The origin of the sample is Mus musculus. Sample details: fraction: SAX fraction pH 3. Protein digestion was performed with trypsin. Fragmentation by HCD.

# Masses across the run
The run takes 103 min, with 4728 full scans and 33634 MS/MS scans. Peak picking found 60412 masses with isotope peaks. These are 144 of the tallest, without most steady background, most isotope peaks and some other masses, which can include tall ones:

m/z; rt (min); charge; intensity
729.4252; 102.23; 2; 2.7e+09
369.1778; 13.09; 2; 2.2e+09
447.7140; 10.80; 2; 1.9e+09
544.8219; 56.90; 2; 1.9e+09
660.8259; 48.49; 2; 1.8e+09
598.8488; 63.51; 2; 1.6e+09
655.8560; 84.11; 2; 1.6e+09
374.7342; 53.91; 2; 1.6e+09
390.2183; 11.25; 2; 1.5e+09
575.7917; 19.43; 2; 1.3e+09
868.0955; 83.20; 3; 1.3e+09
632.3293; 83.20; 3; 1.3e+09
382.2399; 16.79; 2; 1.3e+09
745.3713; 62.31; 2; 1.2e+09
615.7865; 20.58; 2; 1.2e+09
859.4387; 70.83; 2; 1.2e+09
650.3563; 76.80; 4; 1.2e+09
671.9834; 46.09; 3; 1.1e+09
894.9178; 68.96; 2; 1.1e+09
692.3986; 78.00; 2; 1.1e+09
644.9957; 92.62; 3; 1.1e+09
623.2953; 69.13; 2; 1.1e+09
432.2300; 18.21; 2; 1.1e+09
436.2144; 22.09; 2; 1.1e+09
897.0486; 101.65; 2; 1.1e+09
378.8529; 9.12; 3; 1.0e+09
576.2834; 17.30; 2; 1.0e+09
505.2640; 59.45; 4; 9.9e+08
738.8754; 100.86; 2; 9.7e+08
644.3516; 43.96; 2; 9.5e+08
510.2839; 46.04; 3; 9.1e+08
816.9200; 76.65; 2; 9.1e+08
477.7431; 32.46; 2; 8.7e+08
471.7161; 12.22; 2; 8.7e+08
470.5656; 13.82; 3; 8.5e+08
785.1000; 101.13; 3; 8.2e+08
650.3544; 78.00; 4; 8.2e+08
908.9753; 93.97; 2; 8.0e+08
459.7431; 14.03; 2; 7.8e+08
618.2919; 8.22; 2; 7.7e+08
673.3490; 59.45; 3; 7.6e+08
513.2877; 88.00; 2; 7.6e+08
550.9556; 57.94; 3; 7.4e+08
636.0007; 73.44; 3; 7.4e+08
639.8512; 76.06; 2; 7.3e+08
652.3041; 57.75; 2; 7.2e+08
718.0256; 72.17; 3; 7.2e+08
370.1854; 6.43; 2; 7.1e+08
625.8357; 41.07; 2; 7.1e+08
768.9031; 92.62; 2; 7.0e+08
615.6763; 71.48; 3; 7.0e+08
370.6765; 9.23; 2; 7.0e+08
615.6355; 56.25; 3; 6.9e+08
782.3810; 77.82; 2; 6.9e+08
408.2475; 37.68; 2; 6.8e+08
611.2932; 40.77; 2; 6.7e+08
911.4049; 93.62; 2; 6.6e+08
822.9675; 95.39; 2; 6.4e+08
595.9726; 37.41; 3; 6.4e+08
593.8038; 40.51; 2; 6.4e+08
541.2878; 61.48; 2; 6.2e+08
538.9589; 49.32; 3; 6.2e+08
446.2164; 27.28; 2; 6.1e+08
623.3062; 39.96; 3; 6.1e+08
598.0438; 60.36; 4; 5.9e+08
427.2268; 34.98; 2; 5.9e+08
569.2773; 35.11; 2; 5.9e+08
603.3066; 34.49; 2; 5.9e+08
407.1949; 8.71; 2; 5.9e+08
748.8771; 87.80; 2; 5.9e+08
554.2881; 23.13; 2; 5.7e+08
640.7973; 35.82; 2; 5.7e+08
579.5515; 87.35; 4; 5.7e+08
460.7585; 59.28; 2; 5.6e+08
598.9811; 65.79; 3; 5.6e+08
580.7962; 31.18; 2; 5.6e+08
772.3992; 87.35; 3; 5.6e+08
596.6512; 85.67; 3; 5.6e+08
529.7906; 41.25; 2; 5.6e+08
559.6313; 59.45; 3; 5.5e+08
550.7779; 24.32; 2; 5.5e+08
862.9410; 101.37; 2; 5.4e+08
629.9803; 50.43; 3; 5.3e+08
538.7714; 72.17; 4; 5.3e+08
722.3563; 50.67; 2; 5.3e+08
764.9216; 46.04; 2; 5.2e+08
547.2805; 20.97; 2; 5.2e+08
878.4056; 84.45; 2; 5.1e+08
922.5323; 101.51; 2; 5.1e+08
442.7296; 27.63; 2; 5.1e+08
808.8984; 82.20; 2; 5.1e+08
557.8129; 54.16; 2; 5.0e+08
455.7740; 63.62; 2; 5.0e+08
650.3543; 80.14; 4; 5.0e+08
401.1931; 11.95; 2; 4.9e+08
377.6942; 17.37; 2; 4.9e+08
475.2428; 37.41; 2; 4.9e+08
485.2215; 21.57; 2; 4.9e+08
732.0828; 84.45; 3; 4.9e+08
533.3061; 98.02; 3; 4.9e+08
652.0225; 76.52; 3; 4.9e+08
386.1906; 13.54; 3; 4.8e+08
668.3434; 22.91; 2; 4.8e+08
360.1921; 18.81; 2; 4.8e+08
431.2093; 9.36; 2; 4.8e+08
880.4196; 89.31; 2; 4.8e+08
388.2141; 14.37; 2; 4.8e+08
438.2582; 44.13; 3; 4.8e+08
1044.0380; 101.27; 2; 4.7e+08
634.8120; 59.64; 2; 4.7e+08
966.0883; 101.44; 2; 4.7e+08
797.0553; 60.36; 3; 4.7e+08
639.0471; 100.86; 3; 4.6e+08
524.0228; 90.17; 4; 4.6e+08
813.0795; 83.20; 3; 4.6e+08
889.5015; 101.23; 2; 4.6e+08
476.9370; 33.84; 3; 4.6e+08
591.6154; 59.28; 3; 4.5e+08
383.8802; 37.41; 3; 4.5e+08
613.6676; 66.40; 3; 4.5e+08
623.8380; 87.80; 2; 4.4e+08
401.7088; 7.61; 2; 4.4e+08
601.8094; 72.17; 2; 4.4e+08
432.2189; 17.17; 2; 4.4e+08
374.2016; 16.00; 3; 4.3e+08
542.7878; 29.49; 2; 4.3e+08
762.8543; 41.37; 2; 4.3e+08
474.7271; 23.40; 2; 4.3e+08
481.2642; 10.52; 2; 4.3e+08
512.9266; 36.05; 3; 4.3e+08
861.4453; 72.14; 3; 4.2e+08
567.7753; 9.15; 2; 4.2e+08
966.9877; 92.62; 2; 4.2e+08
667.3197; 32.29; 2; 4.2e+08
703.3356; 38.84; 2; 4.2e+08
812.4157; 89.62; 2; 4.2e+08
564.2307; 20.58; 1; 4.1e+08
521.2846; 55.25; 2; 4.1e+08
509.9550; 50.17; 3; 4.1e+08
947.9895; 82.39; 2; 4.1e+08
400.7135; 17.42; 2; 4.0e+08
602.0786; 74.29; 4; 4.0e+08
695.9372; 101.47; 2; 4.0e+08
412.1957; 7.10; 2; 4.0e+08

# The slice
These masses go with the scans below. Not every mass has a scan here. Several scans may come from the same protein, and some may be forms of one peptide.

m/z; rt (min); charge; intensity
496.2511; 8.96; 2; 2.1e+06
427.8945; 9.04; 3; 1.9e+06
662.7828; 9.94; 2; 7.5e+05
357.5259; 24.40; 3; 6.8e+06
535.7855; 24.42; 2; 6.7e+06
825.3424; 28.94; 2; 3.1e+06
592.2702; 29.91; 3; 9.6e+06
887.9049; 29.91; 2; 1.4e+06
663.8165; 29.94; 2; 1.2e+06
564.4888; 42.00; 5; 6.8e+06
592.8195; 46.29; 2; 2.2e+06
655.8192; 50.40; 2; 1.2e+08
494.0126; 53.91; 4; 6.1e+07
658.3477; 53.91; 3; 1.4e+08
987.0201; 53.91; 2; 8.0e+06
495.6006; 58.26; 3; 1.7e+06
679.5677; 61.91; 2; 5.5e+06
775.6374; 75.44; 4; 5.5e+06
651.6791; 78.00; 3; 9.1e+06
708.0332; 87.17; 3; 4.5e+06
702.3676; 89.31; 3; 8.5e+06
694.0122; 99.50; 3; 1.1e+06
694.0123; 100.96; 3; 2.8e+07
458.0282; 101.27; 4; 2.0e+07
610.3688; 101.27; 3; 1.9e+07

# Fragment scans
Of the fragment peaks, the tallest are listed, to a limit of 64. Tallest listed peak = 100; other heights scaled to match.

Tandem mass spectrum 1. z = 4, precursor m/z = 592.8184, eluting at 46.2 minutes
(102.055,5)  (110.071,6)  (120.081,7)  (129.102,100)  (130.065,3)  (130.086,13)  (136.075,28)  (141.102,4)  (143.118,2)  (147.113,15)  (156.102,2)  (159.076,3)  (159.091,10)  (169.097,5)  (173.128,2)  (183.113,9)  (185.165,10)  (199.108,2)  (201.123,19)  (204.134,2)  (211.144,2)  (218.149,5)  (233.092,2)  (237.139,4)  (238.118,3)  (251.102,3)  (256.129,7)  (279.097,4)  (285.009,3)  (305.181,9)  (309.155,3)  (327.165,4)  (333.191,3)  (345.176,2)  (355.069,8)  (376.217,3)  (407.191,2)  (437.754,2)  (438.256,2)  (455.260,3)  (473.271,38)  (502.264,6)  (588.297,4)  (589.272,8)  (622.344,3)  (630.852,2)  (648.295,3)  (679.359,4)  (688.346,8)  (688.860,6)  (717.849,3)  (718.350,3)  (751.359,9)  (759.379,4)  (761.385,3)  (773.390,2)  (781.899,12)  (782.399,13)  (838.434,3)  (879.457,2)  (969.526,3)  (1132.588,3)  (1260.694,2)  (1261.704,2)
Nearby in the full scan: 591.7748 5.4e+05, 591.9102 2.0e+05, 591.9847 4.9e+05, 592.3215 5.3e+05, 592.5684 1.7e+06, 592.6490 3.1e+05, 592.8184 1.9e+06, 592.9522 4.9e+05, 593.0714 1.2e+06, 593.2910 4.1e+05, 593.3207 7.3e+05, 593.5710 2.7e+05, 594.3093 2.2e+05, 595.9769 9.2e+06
Proposed sequence: EVKYDSSLRPLSIKYDPASAK at M+1
Assignment confidence: fairly high
Peak assignments:
102.055 → a_1
129.102 → y_1-H2O
130.086 → y_1-NH3
136.075 → immonium Y
147.113 → y_1
201.123 → a_2
218.149 → y_2
237.139 → y_5 2+
238.118 → int PAS-H2O
256.129 → int PAS
305.181 → y_3
327.165 → int PASA
376.217 → y_4
407.191 → int KYD
455.260 → y_5-H2O
473.271 → y_5
502.264 → b_4-H2O
588.297 → y_6
679.359 → b_12-H2O 2+
751.359 → y_7
879.457 → y_8

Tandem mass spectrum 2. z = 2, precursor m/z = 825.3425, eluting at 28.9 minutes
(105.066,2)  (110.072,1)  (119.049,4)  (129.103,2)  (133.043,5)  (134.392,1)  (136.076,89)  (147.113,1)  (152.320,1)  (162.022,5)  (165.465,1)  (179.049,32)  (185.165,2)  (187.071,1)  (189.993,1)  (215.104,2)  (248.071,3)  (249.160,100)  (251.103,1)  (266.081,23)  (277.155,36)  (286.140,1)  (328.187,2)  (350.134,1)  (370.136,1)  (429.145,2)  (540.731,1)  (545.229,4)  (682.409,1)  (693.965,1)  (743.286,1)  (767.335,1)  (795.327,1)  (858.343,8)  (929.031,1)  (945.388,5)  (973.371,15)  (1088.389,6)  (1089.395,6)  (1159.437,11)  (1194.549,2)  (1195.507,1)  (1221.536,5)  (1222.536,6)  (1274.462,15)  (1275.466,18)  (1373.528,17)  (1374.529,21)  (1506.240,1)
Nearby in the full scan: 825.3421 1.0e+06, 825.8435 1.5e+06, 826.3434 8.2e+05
Proposed sequence: YIVDADDRSGEYSC(+57.02)
Assignment confidence: high
Peak assignments:
133.043 → immonium C(cam)
136.076 → immonium Y
179.049 → y_1
187.071 → int DA
215.104 → int VD
248.071 → y_2-H2O
249.160 → a_2
251.103 → int YS
266.081 → y_2
277.155 → b_2
286.140 → int VDA
328.187 → int IVD
350.134 → int GEY
429.145 → y_3
858.343 → y_7
973.371 → y_8
1088.389 → y_9
1089.395 → y_9 13C
1159.437 → y_10
1221.536 → b_11
1222.536 → b_11 13C
1274.462 → y_11
1275.466 → y_11 13C
1373.528 → y_12
1374.529 → y_12 13C

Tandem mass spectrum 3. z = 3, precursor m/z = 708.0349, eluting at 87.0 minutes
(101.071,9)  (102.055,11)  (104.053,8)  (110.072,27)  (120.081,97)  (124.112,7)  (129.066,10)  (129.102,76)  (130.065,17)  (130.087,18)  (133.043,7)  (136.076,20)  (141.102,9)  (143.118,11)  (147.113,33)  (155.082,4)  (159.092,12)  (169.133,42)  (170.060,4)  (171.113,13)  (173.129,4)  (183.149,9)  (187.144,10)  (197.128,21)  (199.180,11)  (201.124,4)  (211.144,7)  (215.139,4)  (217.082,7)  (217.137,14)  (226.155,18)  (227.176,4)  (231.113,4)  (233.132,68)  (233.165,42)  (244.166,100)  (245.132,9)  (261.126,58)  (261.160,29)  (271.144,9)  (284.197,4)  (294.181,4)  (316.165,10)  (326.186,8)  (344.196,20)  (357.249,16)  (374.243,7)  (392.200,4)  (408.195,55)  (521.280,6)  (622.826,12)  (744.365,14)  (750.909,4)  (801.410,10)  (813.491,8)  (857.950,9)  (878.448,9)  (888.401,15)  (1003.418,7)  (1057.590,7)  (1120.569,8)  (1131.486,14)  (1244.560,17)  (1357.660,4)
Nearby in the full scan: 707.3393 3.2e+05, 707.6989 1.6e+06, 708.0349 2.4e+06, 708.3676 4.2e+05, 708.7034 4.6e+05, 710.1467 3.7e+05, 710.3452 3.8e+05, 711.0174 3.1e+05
Proposed sequence: M(+15.99)LFLLGADGGC(+57.02)ITRQDLPK at M+1
Assignment confidence: fairly high
Peak assignments:
101.071 → immonium Q
104.053 → immonium M
120.081 → immonium F
129.066 → int GA
129.102 → y_1-H2O
130.087 → y_1-NH3
133.043 → immonium C(cam)
143.118 → int LG-CO
147.113 → y_1
171.113 → int LG
183.149 → int LP-CO
187.144 → int IT-CO
197.128 → b_2-CH4SO
199.180 → int LL-CO
211.144 → int LP
215.139 → int IT
226.155 → y_2-H2O
227.176 → int LL
233.132 → a_2
233.165 → int LF-CO
244.166 → y_2
261.126 → b_2
261.160 → int LF
284.197 → int LLG
344.196 → b_3-CH4SO
357.249 → y_3
374.243 → int LFL
408.195 → b_3
521.280 → b_4
622.826 → y_11 2+
744.365 → y_14 2+

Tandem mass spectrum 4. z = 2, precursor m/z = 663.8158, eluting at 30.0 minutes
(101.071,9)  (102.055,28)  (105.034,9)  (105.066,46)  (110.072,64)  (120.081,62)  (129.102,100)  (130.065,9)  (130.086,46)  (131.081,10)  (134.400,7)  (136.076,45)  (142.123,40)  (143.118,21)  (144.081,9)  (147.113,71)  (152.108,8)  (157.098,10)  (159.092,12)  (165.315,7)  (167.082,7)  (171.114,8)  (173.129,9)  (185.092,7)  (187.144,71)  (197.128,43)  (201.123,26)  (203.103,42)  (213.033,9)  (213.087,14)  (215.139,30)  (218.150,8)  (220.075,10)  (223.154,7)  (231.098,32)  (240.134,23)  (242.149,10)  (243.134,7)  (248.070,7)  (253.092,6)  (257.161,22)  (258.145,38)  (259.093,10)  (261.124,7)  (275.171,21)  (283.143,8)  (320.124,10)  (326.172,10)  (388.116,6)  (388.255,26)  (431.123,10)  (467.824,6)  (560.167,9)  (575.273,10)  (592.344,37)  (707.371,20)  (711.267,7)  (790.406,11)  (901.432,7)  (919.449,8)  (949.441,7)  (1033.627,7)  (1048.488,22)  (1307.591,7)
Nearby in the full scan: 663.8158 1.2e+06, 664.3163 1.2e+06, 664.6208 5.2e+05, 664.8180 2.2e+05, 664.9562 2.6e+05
Proposed sequence: ITEEM(+15.99)DGFLQK
Assignment confidence: high
Peak assignments:
101.071 → immonium Q
102.055 → immonium E
120.081 → immonium F
129.102 → y_1-H2O
130.086 → y_1-NH3
147.113 → y_1
187.144 → a_2
197.128 → b_2-H2O
215.139 → b_2
257.161 → y_2-H2O
258.145 → y_2-NH3
275.171 → y_2
320.124 → int DGF
326.172 → b_3-H2O
388.255 → y_3
592.344 → y_5
707.371 → y_6
790.406 → y_7-CH4SO
919.449 → y_8-CH4SO
1048.488 → y_9-CH4SO

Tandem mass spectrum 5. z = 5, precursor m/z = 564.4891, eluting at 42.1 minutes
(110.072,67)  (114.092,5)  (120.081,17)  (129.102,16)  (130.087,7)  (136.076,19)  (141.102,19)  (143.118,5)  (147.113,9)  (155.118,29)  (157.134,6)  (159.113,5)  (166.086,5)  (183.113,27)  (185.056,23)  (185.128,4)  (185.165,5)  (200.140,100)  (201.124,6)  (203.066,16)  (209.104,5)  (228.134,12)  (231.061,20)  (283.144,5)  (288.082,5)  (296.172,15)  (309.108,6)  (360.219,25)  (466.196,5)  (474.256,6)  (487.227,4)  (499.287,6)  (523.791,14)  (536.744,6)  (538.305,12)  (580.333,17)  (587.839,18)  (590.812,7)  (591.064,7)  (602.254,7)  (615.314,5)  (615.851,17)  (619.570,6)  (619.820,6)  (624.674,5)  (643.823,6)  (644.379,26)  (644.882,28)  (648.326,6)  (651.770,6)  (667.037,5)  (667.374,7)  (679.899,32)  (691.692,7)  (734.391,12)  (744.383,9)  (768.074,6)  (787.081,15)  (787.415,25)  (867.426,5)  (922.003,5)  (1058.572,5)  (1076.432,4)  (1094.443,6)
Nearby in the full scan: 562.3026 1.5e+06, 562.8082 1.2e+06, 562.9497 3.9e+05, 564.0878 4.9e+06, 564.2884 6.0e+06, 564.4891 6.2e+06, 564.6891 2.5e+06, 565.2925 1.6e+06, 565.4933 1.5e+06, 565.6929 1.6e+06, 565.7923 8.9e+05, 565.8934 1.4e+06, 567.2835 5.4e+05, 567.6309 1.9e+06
Proposed sequence: unidentified

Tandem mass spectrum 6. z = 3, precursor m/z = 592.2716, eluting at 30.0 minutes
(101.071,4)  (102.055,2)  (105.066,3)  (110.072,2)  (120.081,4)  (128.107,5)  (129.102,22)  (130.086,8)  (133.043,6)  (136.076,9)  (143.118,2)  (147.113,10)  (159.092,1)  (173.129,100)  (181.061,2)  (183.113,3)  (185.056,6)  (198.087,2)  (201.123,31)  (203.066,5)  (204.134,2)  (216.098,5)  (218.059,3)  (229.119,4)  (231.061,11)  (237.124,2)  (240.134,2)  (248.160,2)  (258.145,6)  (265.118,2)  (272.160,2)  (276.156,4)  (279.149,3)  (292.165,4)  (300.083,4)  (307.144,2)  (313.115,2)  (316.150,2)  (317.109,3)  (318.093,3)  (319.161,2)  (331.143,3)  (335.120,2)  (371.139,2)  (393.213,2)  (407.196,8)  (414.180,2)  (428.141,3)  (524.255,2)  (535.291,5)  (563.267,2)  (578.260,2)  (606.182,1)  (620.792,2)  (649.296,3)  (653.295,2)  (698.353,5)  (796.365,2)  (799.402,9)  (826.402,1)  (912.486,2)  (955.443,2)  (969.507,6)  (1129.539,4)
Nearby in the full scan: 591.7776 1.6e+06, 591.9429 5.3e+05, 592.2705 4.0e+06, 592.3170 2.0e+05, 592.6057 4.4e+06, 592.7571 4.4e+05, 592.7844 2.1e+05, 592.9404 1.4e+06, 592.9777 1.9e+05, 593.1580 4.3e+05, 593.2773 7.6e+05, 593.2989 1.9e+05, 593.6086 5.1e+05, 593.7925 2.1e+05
Proposed sequence: SLDDSQC(+57.02)GITYKMEK
Assignment confidence: high
Peak assignments:
101.071 → immonium Q
102.055 → immonium E
129.102 → y_1-H2O
130.086 → y_1-NH3
133.043 → immonium C(cam)
136.076 → immonium Y
147.113 → y_1
173.129 → a_2
183.113 → b_2-H2O
185.056 → int DS-H2O
198.087 → int SQ-H2O
201.123 → b_2
203.066 → int DS
216.098 → int SQ
218.059 → int C(+57.02)G
229.119 → int LD
231.061 → int DD
237.124 → int TY-CO
258.145 → y_2-H2O
265.118 → int TY
272.160 → int GIT
276.156 → y_2
292.165 → int YK
300.083 → int DDS-H2O
316.150 → b_3
318.093 → int DDS
331.143 → int C(+57.02)GI
393.213 → int TYK
407.196 → y_3
524.255 → int TYKM
535.291 → y_4
620.792 → y_10-NH3 2+
698.353 → y_5
799.402 → y_6
912.486 → y_7
969.507 → y_8
1129.539 → y_9

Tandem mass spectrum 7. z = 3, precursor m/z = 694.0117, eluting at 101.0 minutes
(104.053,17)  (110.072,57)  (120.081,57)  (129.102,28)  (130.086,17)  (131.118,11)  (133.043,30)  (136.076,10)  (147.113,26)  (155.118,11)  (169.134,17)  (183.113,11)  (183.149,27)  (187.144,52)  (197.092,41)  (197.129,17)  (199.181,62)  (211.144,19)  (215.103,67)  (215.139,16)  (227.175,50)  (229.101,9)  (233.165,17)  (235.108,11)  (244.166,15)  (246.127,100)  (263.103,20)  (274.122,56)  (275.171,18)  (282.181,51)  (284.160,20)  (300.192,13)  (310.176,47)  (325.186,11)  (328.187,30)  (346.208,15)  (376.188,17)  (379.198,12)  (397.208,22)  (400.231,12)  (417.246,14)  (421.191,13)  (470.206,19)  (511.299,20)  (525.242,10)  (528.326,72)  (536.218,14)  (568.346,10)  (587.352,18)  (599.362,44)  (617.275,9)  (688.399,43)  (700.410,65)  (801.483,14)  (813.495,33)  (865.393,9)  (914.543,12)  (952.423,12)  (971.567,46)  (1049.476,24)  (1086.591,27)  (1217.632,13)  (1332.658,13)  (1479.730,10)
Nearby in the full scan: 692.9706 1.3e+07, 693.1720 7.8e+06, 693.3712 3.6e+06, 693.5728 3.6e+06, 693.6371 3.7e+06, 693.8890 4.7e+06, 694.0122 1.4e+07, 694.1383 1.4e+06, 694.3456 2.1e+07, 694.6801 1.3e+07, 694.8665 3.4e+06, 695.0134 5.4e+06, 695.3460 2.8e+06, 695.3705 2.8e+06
Proposed sequence: (+42.01)-ATLC(+57.02)LFDMDGTLTAPRQK
Assignment confidence: high
Peak assignments:
104.053 → immonium M
120.081 → immonium F
129.102 → y_1-H2O
130.086 → y_1-NH3
133.043 → immonium C(cam)
147.113 → y_1
187.144 → int TL-CO
197.092 → b_2-H2O
197.129 → int TL-H2O
215.103 → b_2
215.139 → int TL
235.108 → int FD-CO
246.127 → int LC(+57.02)-CO
263.103 → int FD
274.122 → int LC(+57.02)
275.171 → y_2
300.192 → a_3
310.176 → b_3-H2O
328.187 → b_3
376.188 → int LFD
421.191 → int C(+57.02)LF
470.206 → b_4-H2O
511.299 → y_4-NH3
528.326 → y_4
536.218 → int C(+57.02)LFD
599.362 → y_5
700.410 → y_6
813.495 → y_7
914.543 → y_8
971.567 → y_9
1086.591 → y_10
1217.632 → y_11
1332.658 → y_12
1479.730 → y_13
Further peaks fit a co-eluting peptide: ILESDRKEPLFGISTGNIITGLAAGAK, charge 4, m/z 693.64; its peaks: b_2 227.175, y_4 346.208, y_5 417.246, y_7 587.352, y_8 688.399, y_9 801.483

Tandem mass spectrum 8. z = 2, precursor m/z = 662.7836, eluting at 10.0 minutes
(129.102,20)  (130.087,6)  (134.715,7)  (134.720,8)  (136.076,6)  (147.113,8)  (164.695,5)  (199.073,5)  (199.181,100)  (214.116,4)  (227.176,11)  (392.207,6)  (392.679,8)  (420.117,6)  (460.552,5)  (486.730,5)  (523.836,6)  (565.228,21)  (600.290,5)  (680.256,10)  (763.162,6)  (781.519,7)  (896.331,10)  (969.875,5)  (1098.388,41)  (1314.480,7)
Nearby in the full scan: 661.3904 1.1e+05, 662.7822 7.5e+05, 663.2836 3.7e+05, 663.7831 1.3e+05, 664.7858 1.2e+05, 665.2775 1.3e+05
Proposed sequence: ILSDSEDC(+57.02)EEK
Assignment confidence: high
Peak assignments:
129.102 → y_1-H2O
130.087 → y_1-NH3
147.113 → y_1
199.181 → a_2
227.176 → b_2
565.228 → y_4
680.256 → y_5
896.331 → y_7
1098.388 → y_9

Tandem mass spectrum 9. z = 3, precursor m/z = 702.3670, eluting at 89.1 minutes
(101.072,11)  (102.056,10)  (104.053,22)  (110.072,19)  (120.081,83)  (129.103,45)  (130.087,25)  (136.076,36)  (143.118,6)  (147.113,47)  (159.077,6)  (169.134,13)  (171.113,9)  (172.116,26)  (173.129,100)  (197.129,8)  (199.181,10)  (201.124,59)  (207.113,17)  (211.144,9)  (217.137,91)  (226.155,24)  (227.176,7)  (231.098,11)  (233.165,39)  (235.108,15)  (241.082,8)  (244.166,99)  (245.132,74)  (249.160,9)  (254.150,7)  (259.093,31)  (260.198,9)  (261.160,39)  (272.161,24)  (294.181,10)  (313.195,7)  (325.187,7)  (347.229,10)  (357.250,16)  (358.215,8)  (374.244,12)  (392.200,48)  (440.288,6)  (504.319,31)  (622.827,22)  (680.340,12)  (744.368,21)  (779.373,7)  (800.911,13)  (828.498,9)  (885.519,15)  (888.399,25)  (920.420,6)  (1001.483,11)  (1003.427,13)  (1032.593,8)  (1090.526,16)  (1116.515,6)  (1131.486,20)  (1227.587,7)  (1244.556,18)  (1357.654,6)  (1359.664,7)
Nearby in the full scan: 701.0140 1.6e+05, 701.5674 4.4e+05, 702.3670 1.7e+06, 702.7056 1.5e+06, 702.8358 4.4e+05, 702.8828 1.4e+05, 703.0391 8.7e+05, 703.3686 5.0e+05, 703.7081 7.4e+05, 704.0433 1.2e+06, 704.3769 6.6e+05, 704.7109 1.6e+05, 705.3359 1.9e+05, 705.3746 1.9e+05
Proposed sequence: MLFLLGADGGC(+57.02)ITRQDLPK
Assignment confidence: high
Peak assignments:
101.072 → immonium Q
104.053 → immonium M
120.081 → immonium F
129.103 → y_1-H2O
130.087 → y_1-NH3
143.118 → int LG-CO
147.113 → y_1
171.113 → int LG
199.181 → int LL-CO
211.144 → int LP
217.137 → a_2
226.155 → y_2-H2O
227.176 → int LL
233.165 → int LF-CO
244.166 → y_2
245.132 → b_2
261.160 → int LF
357.250 → y_3
374.244 → int LFL
392.200 → b_3
622.827 → y_11 2+
680.340 → y_12 2+
744.368 → y_14 2+
800.911 → y_15 2+
1359.664 → y_12
Further peaks fit a co-eluting peptide: EEIFGPVQPLFK, charge 2, m/z 702.38; its peaks: b_2 259.093, y_2 294.181, y_4 504.319, y_7 828.498, y_8 885.519, y_9 1032.593

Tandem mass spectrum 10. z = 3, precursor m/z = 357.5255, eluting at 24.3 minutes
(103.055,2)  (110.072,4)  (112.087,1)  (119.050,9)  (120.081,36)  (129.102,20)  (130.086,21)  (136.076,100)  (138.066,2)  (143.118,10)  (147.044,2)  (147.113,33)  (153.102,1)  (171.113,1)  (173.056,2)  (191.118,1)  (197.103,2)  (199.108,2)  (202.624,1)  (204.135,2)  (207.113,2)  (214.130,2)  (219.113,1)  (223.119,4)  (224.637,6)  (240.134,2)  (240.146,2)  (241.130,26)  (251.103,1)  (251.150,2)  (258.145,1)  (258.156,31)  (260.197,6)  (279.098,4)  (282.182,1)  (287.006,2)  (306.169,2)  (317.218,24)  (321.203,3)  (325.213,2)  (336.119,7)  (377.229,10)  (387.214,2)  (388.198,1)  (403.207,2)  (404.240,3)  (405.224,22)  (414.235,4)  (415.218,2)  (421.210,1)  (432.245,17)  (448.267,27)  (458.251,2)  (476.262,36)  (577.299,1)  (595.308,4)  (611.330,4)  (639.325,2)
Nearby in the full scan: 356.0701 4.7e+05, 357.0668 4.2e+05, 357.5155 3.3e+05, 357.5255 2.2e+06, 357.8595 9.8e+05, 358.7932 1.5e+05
Proposed sequence: TRFAYDGLK
Assignment confidence: high
Peak assignments:
112.087 → immonium R-NH3
120.081 → immonium F
129.102 → y_1-H2O
130.086 → y_1-NH3
136.076 → immonium Y
143.118 → int GL-CO
147.113 → y_1
171.113 → int GL
173.056 → int DG
191.118 → int FA-CO
219.113 → int FA
240.146 → b_2-H2O
241.130 → b_2-NH3
251.103 → int YD-CO
258.156 → b_2
260.197 → y_2
279.098 → int YD
317.218 → y_3
336.119 → int YDG
377.229 → a_3
387.214 → b_3-H2O
388.198 → b_3-NH3
405.224 → b_3
414.235 → y_4-H2O
415.218 → y_4-NH3
432.245 → y_4
448.267 → a_4
458.251 → b_4-H2O
476.262 → b_4
577.299 → y_5-H2O
595.308 → y_5
611.330 → a_5
639.325 → b_5

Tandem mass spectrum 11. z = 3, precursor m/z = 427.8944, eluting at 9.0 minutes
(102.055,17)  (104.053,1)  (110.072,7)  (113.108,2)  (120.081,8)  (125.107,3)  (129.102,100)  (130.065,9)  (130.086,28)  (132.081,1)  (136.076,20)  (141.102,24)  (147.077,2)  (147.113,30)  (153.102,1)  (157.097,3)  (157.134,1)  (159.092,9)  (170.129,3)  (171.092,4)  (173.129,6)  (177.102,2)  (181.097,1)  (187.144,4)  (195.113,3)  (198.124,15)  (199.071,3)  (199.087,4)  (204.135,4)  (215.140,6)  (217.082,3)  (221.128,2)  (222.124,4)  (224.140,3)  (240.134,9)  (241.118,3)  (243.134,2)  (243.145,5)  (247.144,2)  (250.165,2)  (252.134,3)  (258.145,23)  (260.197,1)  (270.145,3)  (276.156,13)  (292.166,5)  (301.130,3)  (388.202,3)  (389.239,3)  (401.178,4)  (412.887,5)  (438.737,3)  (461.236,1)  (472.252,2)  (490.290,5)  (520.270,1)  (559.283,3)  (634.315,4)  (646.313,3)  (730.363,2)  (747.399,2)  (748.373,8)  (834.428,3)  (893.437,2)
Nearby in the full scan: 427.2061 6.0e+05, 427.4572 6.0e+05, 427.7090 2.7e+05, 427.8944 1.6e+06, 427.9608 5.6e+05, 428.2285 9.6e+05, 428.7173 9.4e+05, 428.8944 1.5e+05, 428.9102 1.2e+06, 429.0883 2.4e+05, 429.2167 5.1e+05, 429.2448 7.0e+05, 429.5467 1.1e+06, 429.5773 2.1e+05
Proposed sequence: (+57.02)-GKYKEETIEK
Assignment confidence: low
Runners-up: GK(+57.02)YKEETIEK (very low)
Peak assignments (top candidate):
102.055 → immonium E
129.102 → y_1-H2O
130.086 → y_1-NH3
136.076 → immonium Y
147.113 → y_1
243.145 → b_2
258.145 → y_2-H2O
276.156 → y_2
388.202 → b_3-H2O
389.239 → y_3
438.737 → y_7 2+
490.290 → y_4
520.270 → y_8 2+
559.283 → b_9-H2O 2+
646.313 → b_5-NH3
730.363 → y_6-H2O
748.373 → y_6
893.437 → b_7

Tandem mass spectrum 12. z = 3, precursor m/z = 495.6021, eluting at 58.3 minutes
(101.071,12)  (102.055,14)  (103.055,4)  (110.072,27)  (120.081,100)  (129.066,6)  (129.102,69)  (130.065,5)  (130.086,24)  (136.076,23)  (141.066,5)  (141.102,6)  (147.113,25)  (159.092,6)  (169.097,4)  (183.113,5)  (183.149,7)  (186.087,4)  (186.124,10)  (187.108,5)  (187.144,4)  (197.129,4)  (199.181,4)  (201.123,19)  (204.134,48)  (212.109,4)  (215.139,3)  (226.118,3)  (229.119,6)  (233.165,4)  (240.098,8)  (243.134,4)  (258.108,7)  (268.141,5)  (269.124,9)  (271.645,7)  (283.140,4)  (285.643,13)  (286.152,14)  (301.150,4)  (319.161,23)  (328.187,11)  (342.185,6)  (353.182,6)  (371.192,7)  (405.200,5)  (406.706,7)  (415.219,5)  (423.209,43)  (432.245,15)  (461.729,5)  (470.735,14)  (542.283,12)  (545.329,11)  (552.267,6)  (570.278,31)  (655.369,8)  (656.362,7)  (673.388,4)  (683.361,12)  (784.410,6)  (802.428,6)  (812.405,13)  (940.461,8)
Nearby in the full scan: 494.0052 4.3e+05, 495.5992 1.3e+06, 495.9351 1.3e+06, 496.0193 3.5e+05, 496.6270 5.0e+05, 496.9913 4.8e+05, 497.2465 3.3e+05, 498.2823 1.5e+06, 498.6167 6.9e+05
Proposed sequence: ERHFLEQLLDGK
Assignment confidence: high
Peak assignments:
101.071 → immonium Q
102.055 → a_1
110.072 → immonium H
120.081 → immonium F
129.102 → y_1-H2O
130.086 → y_1-NH3
147.113 → y_1
186.124 → y_2-H2O
187.108 → y_2-NH3
201.123 → int LD-CO
204.134 → y_2
212.109 → b_3 2+
215.139 → int LE-CO
229.119 → int LD
240.098 → int EQ-H2O
243.134 → int LE
258.108 → int EQ
268.141 → b_2-H2O
269.124 → b_2-NH3
285.643 → b_4 2+
286.152 → b_2
301.150 → y_3-H2O
319.161 → y_3
342.185 → b_5 2+
353.182 → int LEQ-H2O
371.192 → int LEQ
405.200 → b_3-H2O
406.706 → b_6 2+
415.219 → y_4-NH3
423.209 → b_3
432.245 → y_4
461.729 → b_7-H2O 2+
470.735 → b_7 2+
542.283 → a_4
545.329 → y_5
552.267 → b_4-H2O
570.278 → b_4
655.369 → a_5
656.362 → y_6-NH3
673.388 → y_6
683.361 → b_5
784.410 → a_6
802.428 → y_7
812.405 → b_6
940.461 → b_7

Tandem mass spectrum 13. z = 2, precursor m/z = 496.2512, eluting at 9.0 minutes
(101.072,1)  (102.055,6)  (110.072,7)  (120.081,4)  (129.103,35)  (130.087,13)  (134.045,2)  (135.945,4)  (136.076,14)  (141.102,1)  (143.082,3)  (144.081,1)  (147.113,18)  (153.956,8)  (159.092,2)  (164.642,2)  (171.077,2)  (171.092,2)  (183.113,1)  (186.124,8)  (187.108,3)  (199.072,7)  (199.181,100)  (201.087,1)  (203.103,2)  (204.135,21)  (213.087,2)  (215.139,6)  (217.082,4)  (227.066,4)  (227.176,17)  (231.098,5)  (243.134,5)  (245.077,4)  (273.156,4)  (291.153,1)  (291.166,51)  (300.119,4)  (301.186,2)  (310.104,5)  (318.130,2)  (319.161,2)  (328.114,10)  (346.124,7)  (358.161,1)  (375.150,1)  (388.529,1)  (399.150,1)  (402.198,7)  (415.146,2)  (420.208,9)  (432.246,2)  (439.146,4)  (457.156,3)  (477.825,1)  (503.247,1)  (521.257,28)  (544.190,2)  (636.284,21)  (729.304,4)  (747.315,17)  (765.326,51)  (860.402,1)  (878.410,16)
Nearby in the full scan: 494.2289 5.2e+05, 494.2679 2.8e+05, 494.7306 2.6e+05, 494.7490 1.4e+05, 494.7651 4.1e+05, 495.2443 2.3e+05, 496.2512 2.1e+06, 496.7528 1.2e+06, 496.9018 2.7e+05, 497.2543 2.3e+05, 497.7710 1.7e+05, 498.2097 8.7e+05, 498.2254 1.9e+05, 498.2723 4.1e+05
Proposed sequence: LLEDTESGK
Assignment confidence: high
Peak assignments:
102.055 → immonium E
129.103 → y_1-H2O
130.087 → y_1-NH3
147.113 → y_1
186.124 → y_2-H2O
187.108 → y_2-NH3
199.072 → int DT-H2O
199.181 → a_2
203.103 → int TE-CO
204.135 → y_2
213.087 → int TE-H2O
215.139 → int LE-CO
217.082 → int DT
227.066 → int ED-H2O
227.176 → b_2
231.098 → int TE
243.134 → int LE
245.077 → int ED
273.156 → y_3-H2O
291.166 → y_3
300.119 → int TES-H2O
318.130 → int TES
328.114 → int EDT-H2O
346.124 → int EDT
358.161 → int LED
375.150 → int TESG
402.198 → y_4-H2O
420.208 → y_4
503.247 → y_5-H2O
521.257 → y_5
636.284 → y_6
747.315 → y_7-H2O
765.326 → y_7
860.402 → y_8-H2O
878.410 → y_8

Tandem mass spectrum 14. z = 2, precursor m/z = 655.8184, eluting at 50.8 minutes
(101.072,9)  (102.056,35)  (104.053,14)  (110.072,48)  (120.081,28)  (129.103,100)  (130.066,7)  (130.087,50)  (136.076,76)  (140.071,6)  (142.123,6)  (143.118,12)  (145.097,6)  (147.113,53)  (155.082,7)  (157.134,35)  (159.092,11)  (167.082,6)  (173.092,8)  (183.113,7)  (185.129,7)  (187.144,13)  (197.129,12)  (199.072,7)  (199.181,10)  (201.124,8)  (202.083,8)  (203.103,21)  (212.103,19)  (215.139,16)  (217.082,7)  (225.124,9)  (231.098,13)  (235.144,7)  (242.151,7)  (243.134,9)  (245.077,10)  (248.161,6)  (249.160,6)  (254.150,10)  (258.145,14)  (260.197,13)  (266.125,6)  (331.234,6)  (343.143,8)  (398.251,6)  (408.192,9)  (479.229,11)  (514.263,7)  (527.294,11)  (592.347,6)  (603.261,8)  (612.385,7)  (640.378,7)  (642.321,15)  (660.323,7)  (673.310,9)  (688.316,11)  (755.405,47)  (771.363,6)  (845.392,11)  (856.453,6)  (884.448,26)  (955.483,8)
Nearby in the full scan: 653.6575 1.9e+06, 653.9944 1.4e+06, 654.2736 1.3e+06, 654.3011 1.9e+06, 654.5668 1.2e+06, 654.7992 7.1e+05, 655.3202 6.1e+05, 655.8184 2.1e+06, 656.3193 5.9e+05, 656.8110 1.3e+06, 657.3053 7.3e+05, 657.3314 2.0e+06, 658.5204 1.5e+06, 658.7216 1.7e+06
Compared with scan 4, this peptide measures about 15.99 Da lighter. Recurring here: scan 4's b_2, y_1 and y_5.
Proposed sequence: ITEEMDGFLQK
Assignment confidence: fairly high
Peak assignments:
101.072 → immonium Q
102.056 → immonium E
104.053 → immonium M
120.081 → immonium F
129.103 → y_1-H2O
130.087 → y_1-NH3
147.113 → y_1
187.144 → a_2
197.129 → b_2-H2O
215.139 → b_2
258.145 → y_2-NH3
592.347 → y_5

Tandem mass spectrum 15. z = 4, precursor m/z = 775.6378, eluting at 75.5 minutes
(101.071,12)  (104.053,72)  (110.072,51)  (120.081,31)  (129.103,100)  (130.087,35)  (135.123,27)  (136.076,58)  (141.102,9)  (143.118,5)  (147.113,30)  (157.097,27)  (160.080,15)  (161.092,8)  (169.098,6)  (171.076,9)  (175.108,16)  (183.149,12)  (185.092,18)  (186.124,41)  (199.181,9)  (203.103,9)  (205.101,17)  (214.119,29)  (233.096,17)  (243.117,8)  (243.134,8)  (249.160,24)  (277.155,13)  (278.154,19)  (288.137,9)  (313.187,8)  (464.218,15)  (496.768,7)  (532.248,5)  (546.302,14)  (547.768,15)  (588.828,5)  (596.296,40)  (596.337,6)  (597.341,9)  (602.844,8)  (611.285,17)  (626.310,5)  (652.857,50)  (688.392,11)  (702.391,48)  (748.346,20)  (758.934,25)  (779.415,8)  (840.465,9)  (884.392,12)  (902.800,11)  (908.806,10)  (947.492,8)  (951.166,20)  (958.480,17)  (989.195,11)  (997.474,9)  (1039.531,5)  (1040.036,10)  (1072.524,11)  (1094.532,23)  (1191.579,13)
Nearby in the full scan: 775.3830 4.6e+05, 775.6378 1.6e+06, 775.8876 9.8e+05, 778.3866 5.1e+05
Proposed sequence: GVMTTSGDTGLSVIRAHDVQNPLHFGEMK at M+2
Assignment confidence: fairly high
Peak assignments:
101.071 → immonium Q
104.053 → immonium M
110.072 → immonium H
120.081 → immonium F
129.103 → a_2
130.087 → y_1-NH3
147.113 → y_1
157.097 → b_2
278.154 → y_2
288.137 → b_3
464.218 → y_4
611.285 → y_5
748.346 → y_6
958.480 → y_8
1039.531 → y_18 2+
1040.036 → y_18 2+ 13C
1072.524 → y_9

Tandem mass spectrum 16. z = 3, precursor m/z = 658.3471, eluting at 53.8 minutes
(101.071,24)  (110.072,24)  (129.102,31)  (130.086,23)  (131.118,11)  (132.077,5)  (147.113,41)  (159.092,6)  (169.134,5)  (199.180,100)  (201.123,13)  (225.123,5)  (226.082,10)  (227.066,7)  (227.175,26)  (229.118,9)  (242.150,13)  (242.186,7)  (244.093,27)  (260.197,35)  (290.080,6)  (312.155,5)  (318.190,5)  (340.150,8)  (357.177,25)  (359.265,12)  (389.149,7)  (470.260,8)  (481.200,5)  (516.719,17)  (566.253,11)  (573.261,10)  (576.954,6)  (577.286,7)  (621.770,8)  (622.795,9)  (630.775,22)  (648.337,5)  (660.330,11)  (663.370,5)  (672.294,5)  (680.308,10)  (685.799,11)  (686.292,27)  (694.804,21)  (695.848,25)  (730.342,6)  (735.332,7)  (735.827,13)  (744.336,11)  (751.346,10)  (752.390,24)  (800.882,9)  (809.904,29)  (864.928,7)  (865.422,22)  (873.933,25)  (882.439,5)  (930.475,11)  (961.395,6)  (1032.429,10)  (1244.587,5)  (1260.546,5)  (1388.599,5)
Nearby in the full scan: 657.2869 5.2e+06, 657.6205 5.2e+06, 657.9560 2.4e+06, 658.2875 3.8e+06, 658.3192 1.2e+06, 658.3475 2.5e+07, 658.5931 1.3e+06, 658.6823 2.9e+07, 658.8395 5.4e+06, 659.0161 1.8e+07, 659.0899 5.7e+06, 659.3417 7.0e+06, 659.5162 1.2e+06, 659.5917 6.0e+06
Proposed sequence: ILQDIASGRHSFC(+57.02)EVLK
Assignment confidence: high
Peak assignments:
101.071 → immonium Q
110.072 → immonium H
129.102 → y_1-H2O
130.086 → y_1-NH3
147.113 → y_1
199.180 → a_2
201.123 → int DI-CO
227.175 → b_2
229.118 → int DI
242.150 → int LQ
242.186 → y_2-H2O
244.093 → int QD
260.197 → y_2
290.080 → int C(+57.02)E
357.177 → int LQD
359.265 → y_3
389.149 → int C(+57.02)EV
470.260 → b_4
648.337 → y_5
660.330 → y_11 2+
695.848 → y_12 2+
752.390 → y_13 2+
809.904 → y_14 2+
864.928 → y_15-H2O 2+
873.933 → y_15 2+
882.439 → y_7
930.475 → y_16 2+

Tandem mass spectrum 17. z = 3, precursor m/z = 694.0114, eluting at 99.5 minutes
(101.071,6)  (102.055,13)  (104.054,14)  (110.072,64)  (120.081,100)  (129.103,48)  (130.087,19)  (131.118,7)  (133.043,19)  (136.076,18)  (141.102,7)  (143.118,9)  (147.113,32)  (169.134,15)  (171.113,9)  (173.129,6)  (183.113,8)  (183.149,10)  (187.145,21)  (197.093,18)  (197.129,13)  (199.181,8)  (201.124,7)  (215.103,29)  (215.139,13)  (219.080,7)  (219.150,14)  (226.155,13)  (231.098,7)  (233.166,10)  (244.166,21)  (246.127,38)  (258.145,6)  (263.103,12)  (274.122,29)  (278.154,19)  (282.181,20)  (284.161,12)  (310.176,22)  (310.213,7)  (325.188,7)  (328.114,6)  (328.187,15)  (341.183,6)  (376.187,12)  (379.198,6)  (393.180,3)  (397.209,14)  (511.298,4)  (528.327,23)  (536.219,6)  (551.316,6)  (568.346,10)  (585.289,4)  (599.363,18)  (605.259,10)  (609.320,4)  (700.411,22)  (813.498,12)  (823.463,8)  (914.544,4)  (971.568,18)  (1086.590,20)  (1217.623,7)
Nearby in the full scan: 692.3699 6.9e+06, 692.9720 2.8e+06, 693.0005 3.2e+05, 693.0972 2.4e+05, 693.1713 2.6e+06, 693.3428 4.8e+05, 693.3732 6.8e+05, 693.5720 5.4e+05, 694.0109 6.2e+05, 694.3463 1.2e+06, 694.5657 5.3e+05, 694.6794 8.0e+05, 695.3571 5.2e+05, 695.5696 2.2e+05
The same precursor as scan 7, but 2 min earlier. The peaks in common include scan 7's y_4, y_5, y_6, y_7, y_8, y_9, y_10 and y_11.
Proposed sequence: (+42.01)-ATLC(+57.02)LFDMDGTLTAPRQK
Assignment confidence: high
Peak assignments:
101.071 → immonium Q
104.054 → immonium M
120.081 → immonium F
129.103 → y_1-H2O
130.087 → y_1-NH3
133.043 → immonium C(cam)
147.113 → y_1
197.093 → b_2-H2O
215.103 → b_2
258.145 → y_2-NH3
310.176 → b_3-H2O
328.187 → b_3
376.187 → int LFD
511.298 → y_4-NH3
528.327 → y_4
536.219 → int C(+57.02)LFD
599.363 → y_5
609.320 → y_11 2+
700.411 → y_6
813.498 → y_7
914.544 → y_8
971.568 → y_9
1086.590 → y_10
1217.623 → y_11

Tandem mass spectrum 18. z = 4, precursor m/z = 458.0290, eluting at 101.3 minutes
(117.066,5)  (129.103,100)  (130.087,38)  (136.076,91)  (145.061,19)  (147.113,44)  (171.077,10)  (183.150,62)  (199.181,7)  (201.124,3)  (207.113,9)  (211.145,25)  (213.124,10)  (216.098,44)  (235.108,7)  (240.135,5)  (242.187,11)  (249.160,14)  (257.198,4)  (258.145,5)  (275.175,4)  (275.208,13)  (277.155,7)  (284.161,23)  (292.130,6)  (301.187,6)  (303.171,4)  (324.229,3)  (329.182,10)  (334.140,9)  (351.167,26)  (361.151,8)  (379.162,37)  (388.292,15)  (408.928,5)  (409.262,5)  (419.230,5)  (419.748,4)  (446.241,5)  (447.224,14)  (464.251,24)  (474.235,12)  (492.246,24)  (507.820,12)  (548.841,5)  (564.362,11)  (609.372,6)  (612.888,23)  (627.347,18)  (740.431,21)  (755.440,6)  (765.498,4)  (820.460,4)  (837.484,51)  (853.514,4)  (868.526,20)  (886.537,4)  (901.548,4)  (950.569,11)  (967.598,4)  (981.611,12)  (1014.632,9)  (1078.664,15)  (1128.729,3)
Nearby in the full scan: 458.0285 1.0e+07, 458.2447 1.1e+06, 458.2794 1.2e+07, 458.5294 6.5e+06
Proposed sequence: SGAYLIPLLERLDLKK
Assignment confidence: high
Peak assignments:
117.066 → a_2
129.103 → y_1-H2O
130.087 → y_1-NH3
136.076 → immonium Y
145.061 → b_2
147.113 → y_1
183.150 → int IP-CO
207.113 → int AY-CO
211.145 → int IP
216.098 → b_3
235.108 → int AY
242.187 → int LK
249.160 → int YL-CO
257.198 → y_2-H2O
275.208 → y_2
277.155 → int YL
292.130 → int GAY
301.187 → y_7 3+
324.229 → int LIP
351.167 → a_4
361.151 → b_4-H2O
379.162 → b_4
388.292 → y_3
408.928 → y_10 3+
409.262 → y_10 3+ 13C
464.251 → a_5
474.235 → b_5-H2O
492.246 → b_5
507.820 → y_8 2+
564.362 → y_9 2+
609.372 → int PLLER
612.888 → y_10 2+
901.548 → y_7
1014.632 → y_8

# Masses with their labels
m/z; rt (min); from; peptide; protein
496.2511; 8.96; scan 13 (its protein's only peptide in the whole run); LLEDTESGK; Cabin1 (rests on one peptide)
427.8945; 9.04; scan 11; (+57.02)-GKYKEETIEK (uncertain); Rpl26, if the peptide is right
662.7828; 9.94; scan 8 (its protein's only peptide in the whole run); ILSDSEDC(+57.02)EEK; Brwd1 (rests on one peptide)
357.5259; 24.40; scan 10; TRFAYDGLK; Ndufs1
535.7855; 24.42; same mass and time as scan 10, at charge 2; TRFAYDGLK; Ndufs1
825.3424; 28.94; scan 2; YIVDADDRSGEYSC(+57.02); Bsg
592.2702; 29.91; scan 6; SLDDSQC(+57.02)GITYKMEK; Tbc1d13
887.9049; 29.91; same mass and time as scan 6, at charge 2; SLDDSQC(+57.02)GITYKMEK; Tbc1d13
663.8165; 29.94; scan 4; ITEEM(+15.99)DGFLQK; Pmm2
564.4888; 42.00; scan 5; unknown; -
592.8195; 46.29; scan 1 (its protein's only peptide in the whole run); EVKYDSSLRPLSIKYDPASAK at M+1; Ca13 (rests on one peptide)
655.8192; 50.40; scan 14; ITEEMDGFLQK; Pmm2
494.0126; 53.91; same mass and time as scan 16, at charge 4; ILQDIASGRHSFC(+57.02)EVLK; Ndufs1
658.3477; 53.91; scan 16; ILQDIASGRHSFC(+57.02)EVLK; Ndufs1
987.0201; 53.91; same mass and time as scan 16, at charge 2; ILQDIASGRHSFC(+57.02)EVLK; Ndufs1
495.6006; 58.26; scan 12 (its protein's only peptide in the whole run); ERHFLEQLLDGK; Btaf1 (rests on one peptide)
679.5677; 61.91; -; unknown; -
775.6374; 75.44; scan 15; GVMTTSGDTGLSVIRAHDVQNPLHFGEMK at M+2; Nup210
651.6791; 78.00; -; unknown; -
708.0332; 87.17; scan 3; M(+15.99)LFLLGADGGC(+57.02)ITRQDLPK at M+1; Ndufs1
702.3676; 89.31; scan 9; MLFLLGADGGC(+57.02)ITRQDLPK; Ndufs1
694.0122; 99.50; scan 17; (+42.01)-ATLC(+57.02)LFDMDGTLTAPRQK; Pmm2
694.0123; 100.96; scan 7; (+42.01)-ATLC(+57.02)LFDMDGTLTAPRQK; Pmm2
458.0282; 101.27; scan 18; SGAYLIPLLERLDLKK; Ddx6
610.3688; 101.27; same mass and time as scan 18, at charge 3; SGAYLIPLLERLDLKK; Ddx6

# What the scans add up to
- Scans 3, 9, 10 and 16: 3 peptides of NADH-ubiquinone oxidoreductase 75 kDa subunit, mitochondrial (Ndufs1, Q91VD9). These scans cover residues 290-298, 451-467 and 544-562 of its 727 residues.
- Scans 4, 7, 14 and 17: 2 peptides of Phosphomannomutase 2 (Pmm2, Q9Z2M7). These scans cover residues 2-30 of its 242 residues.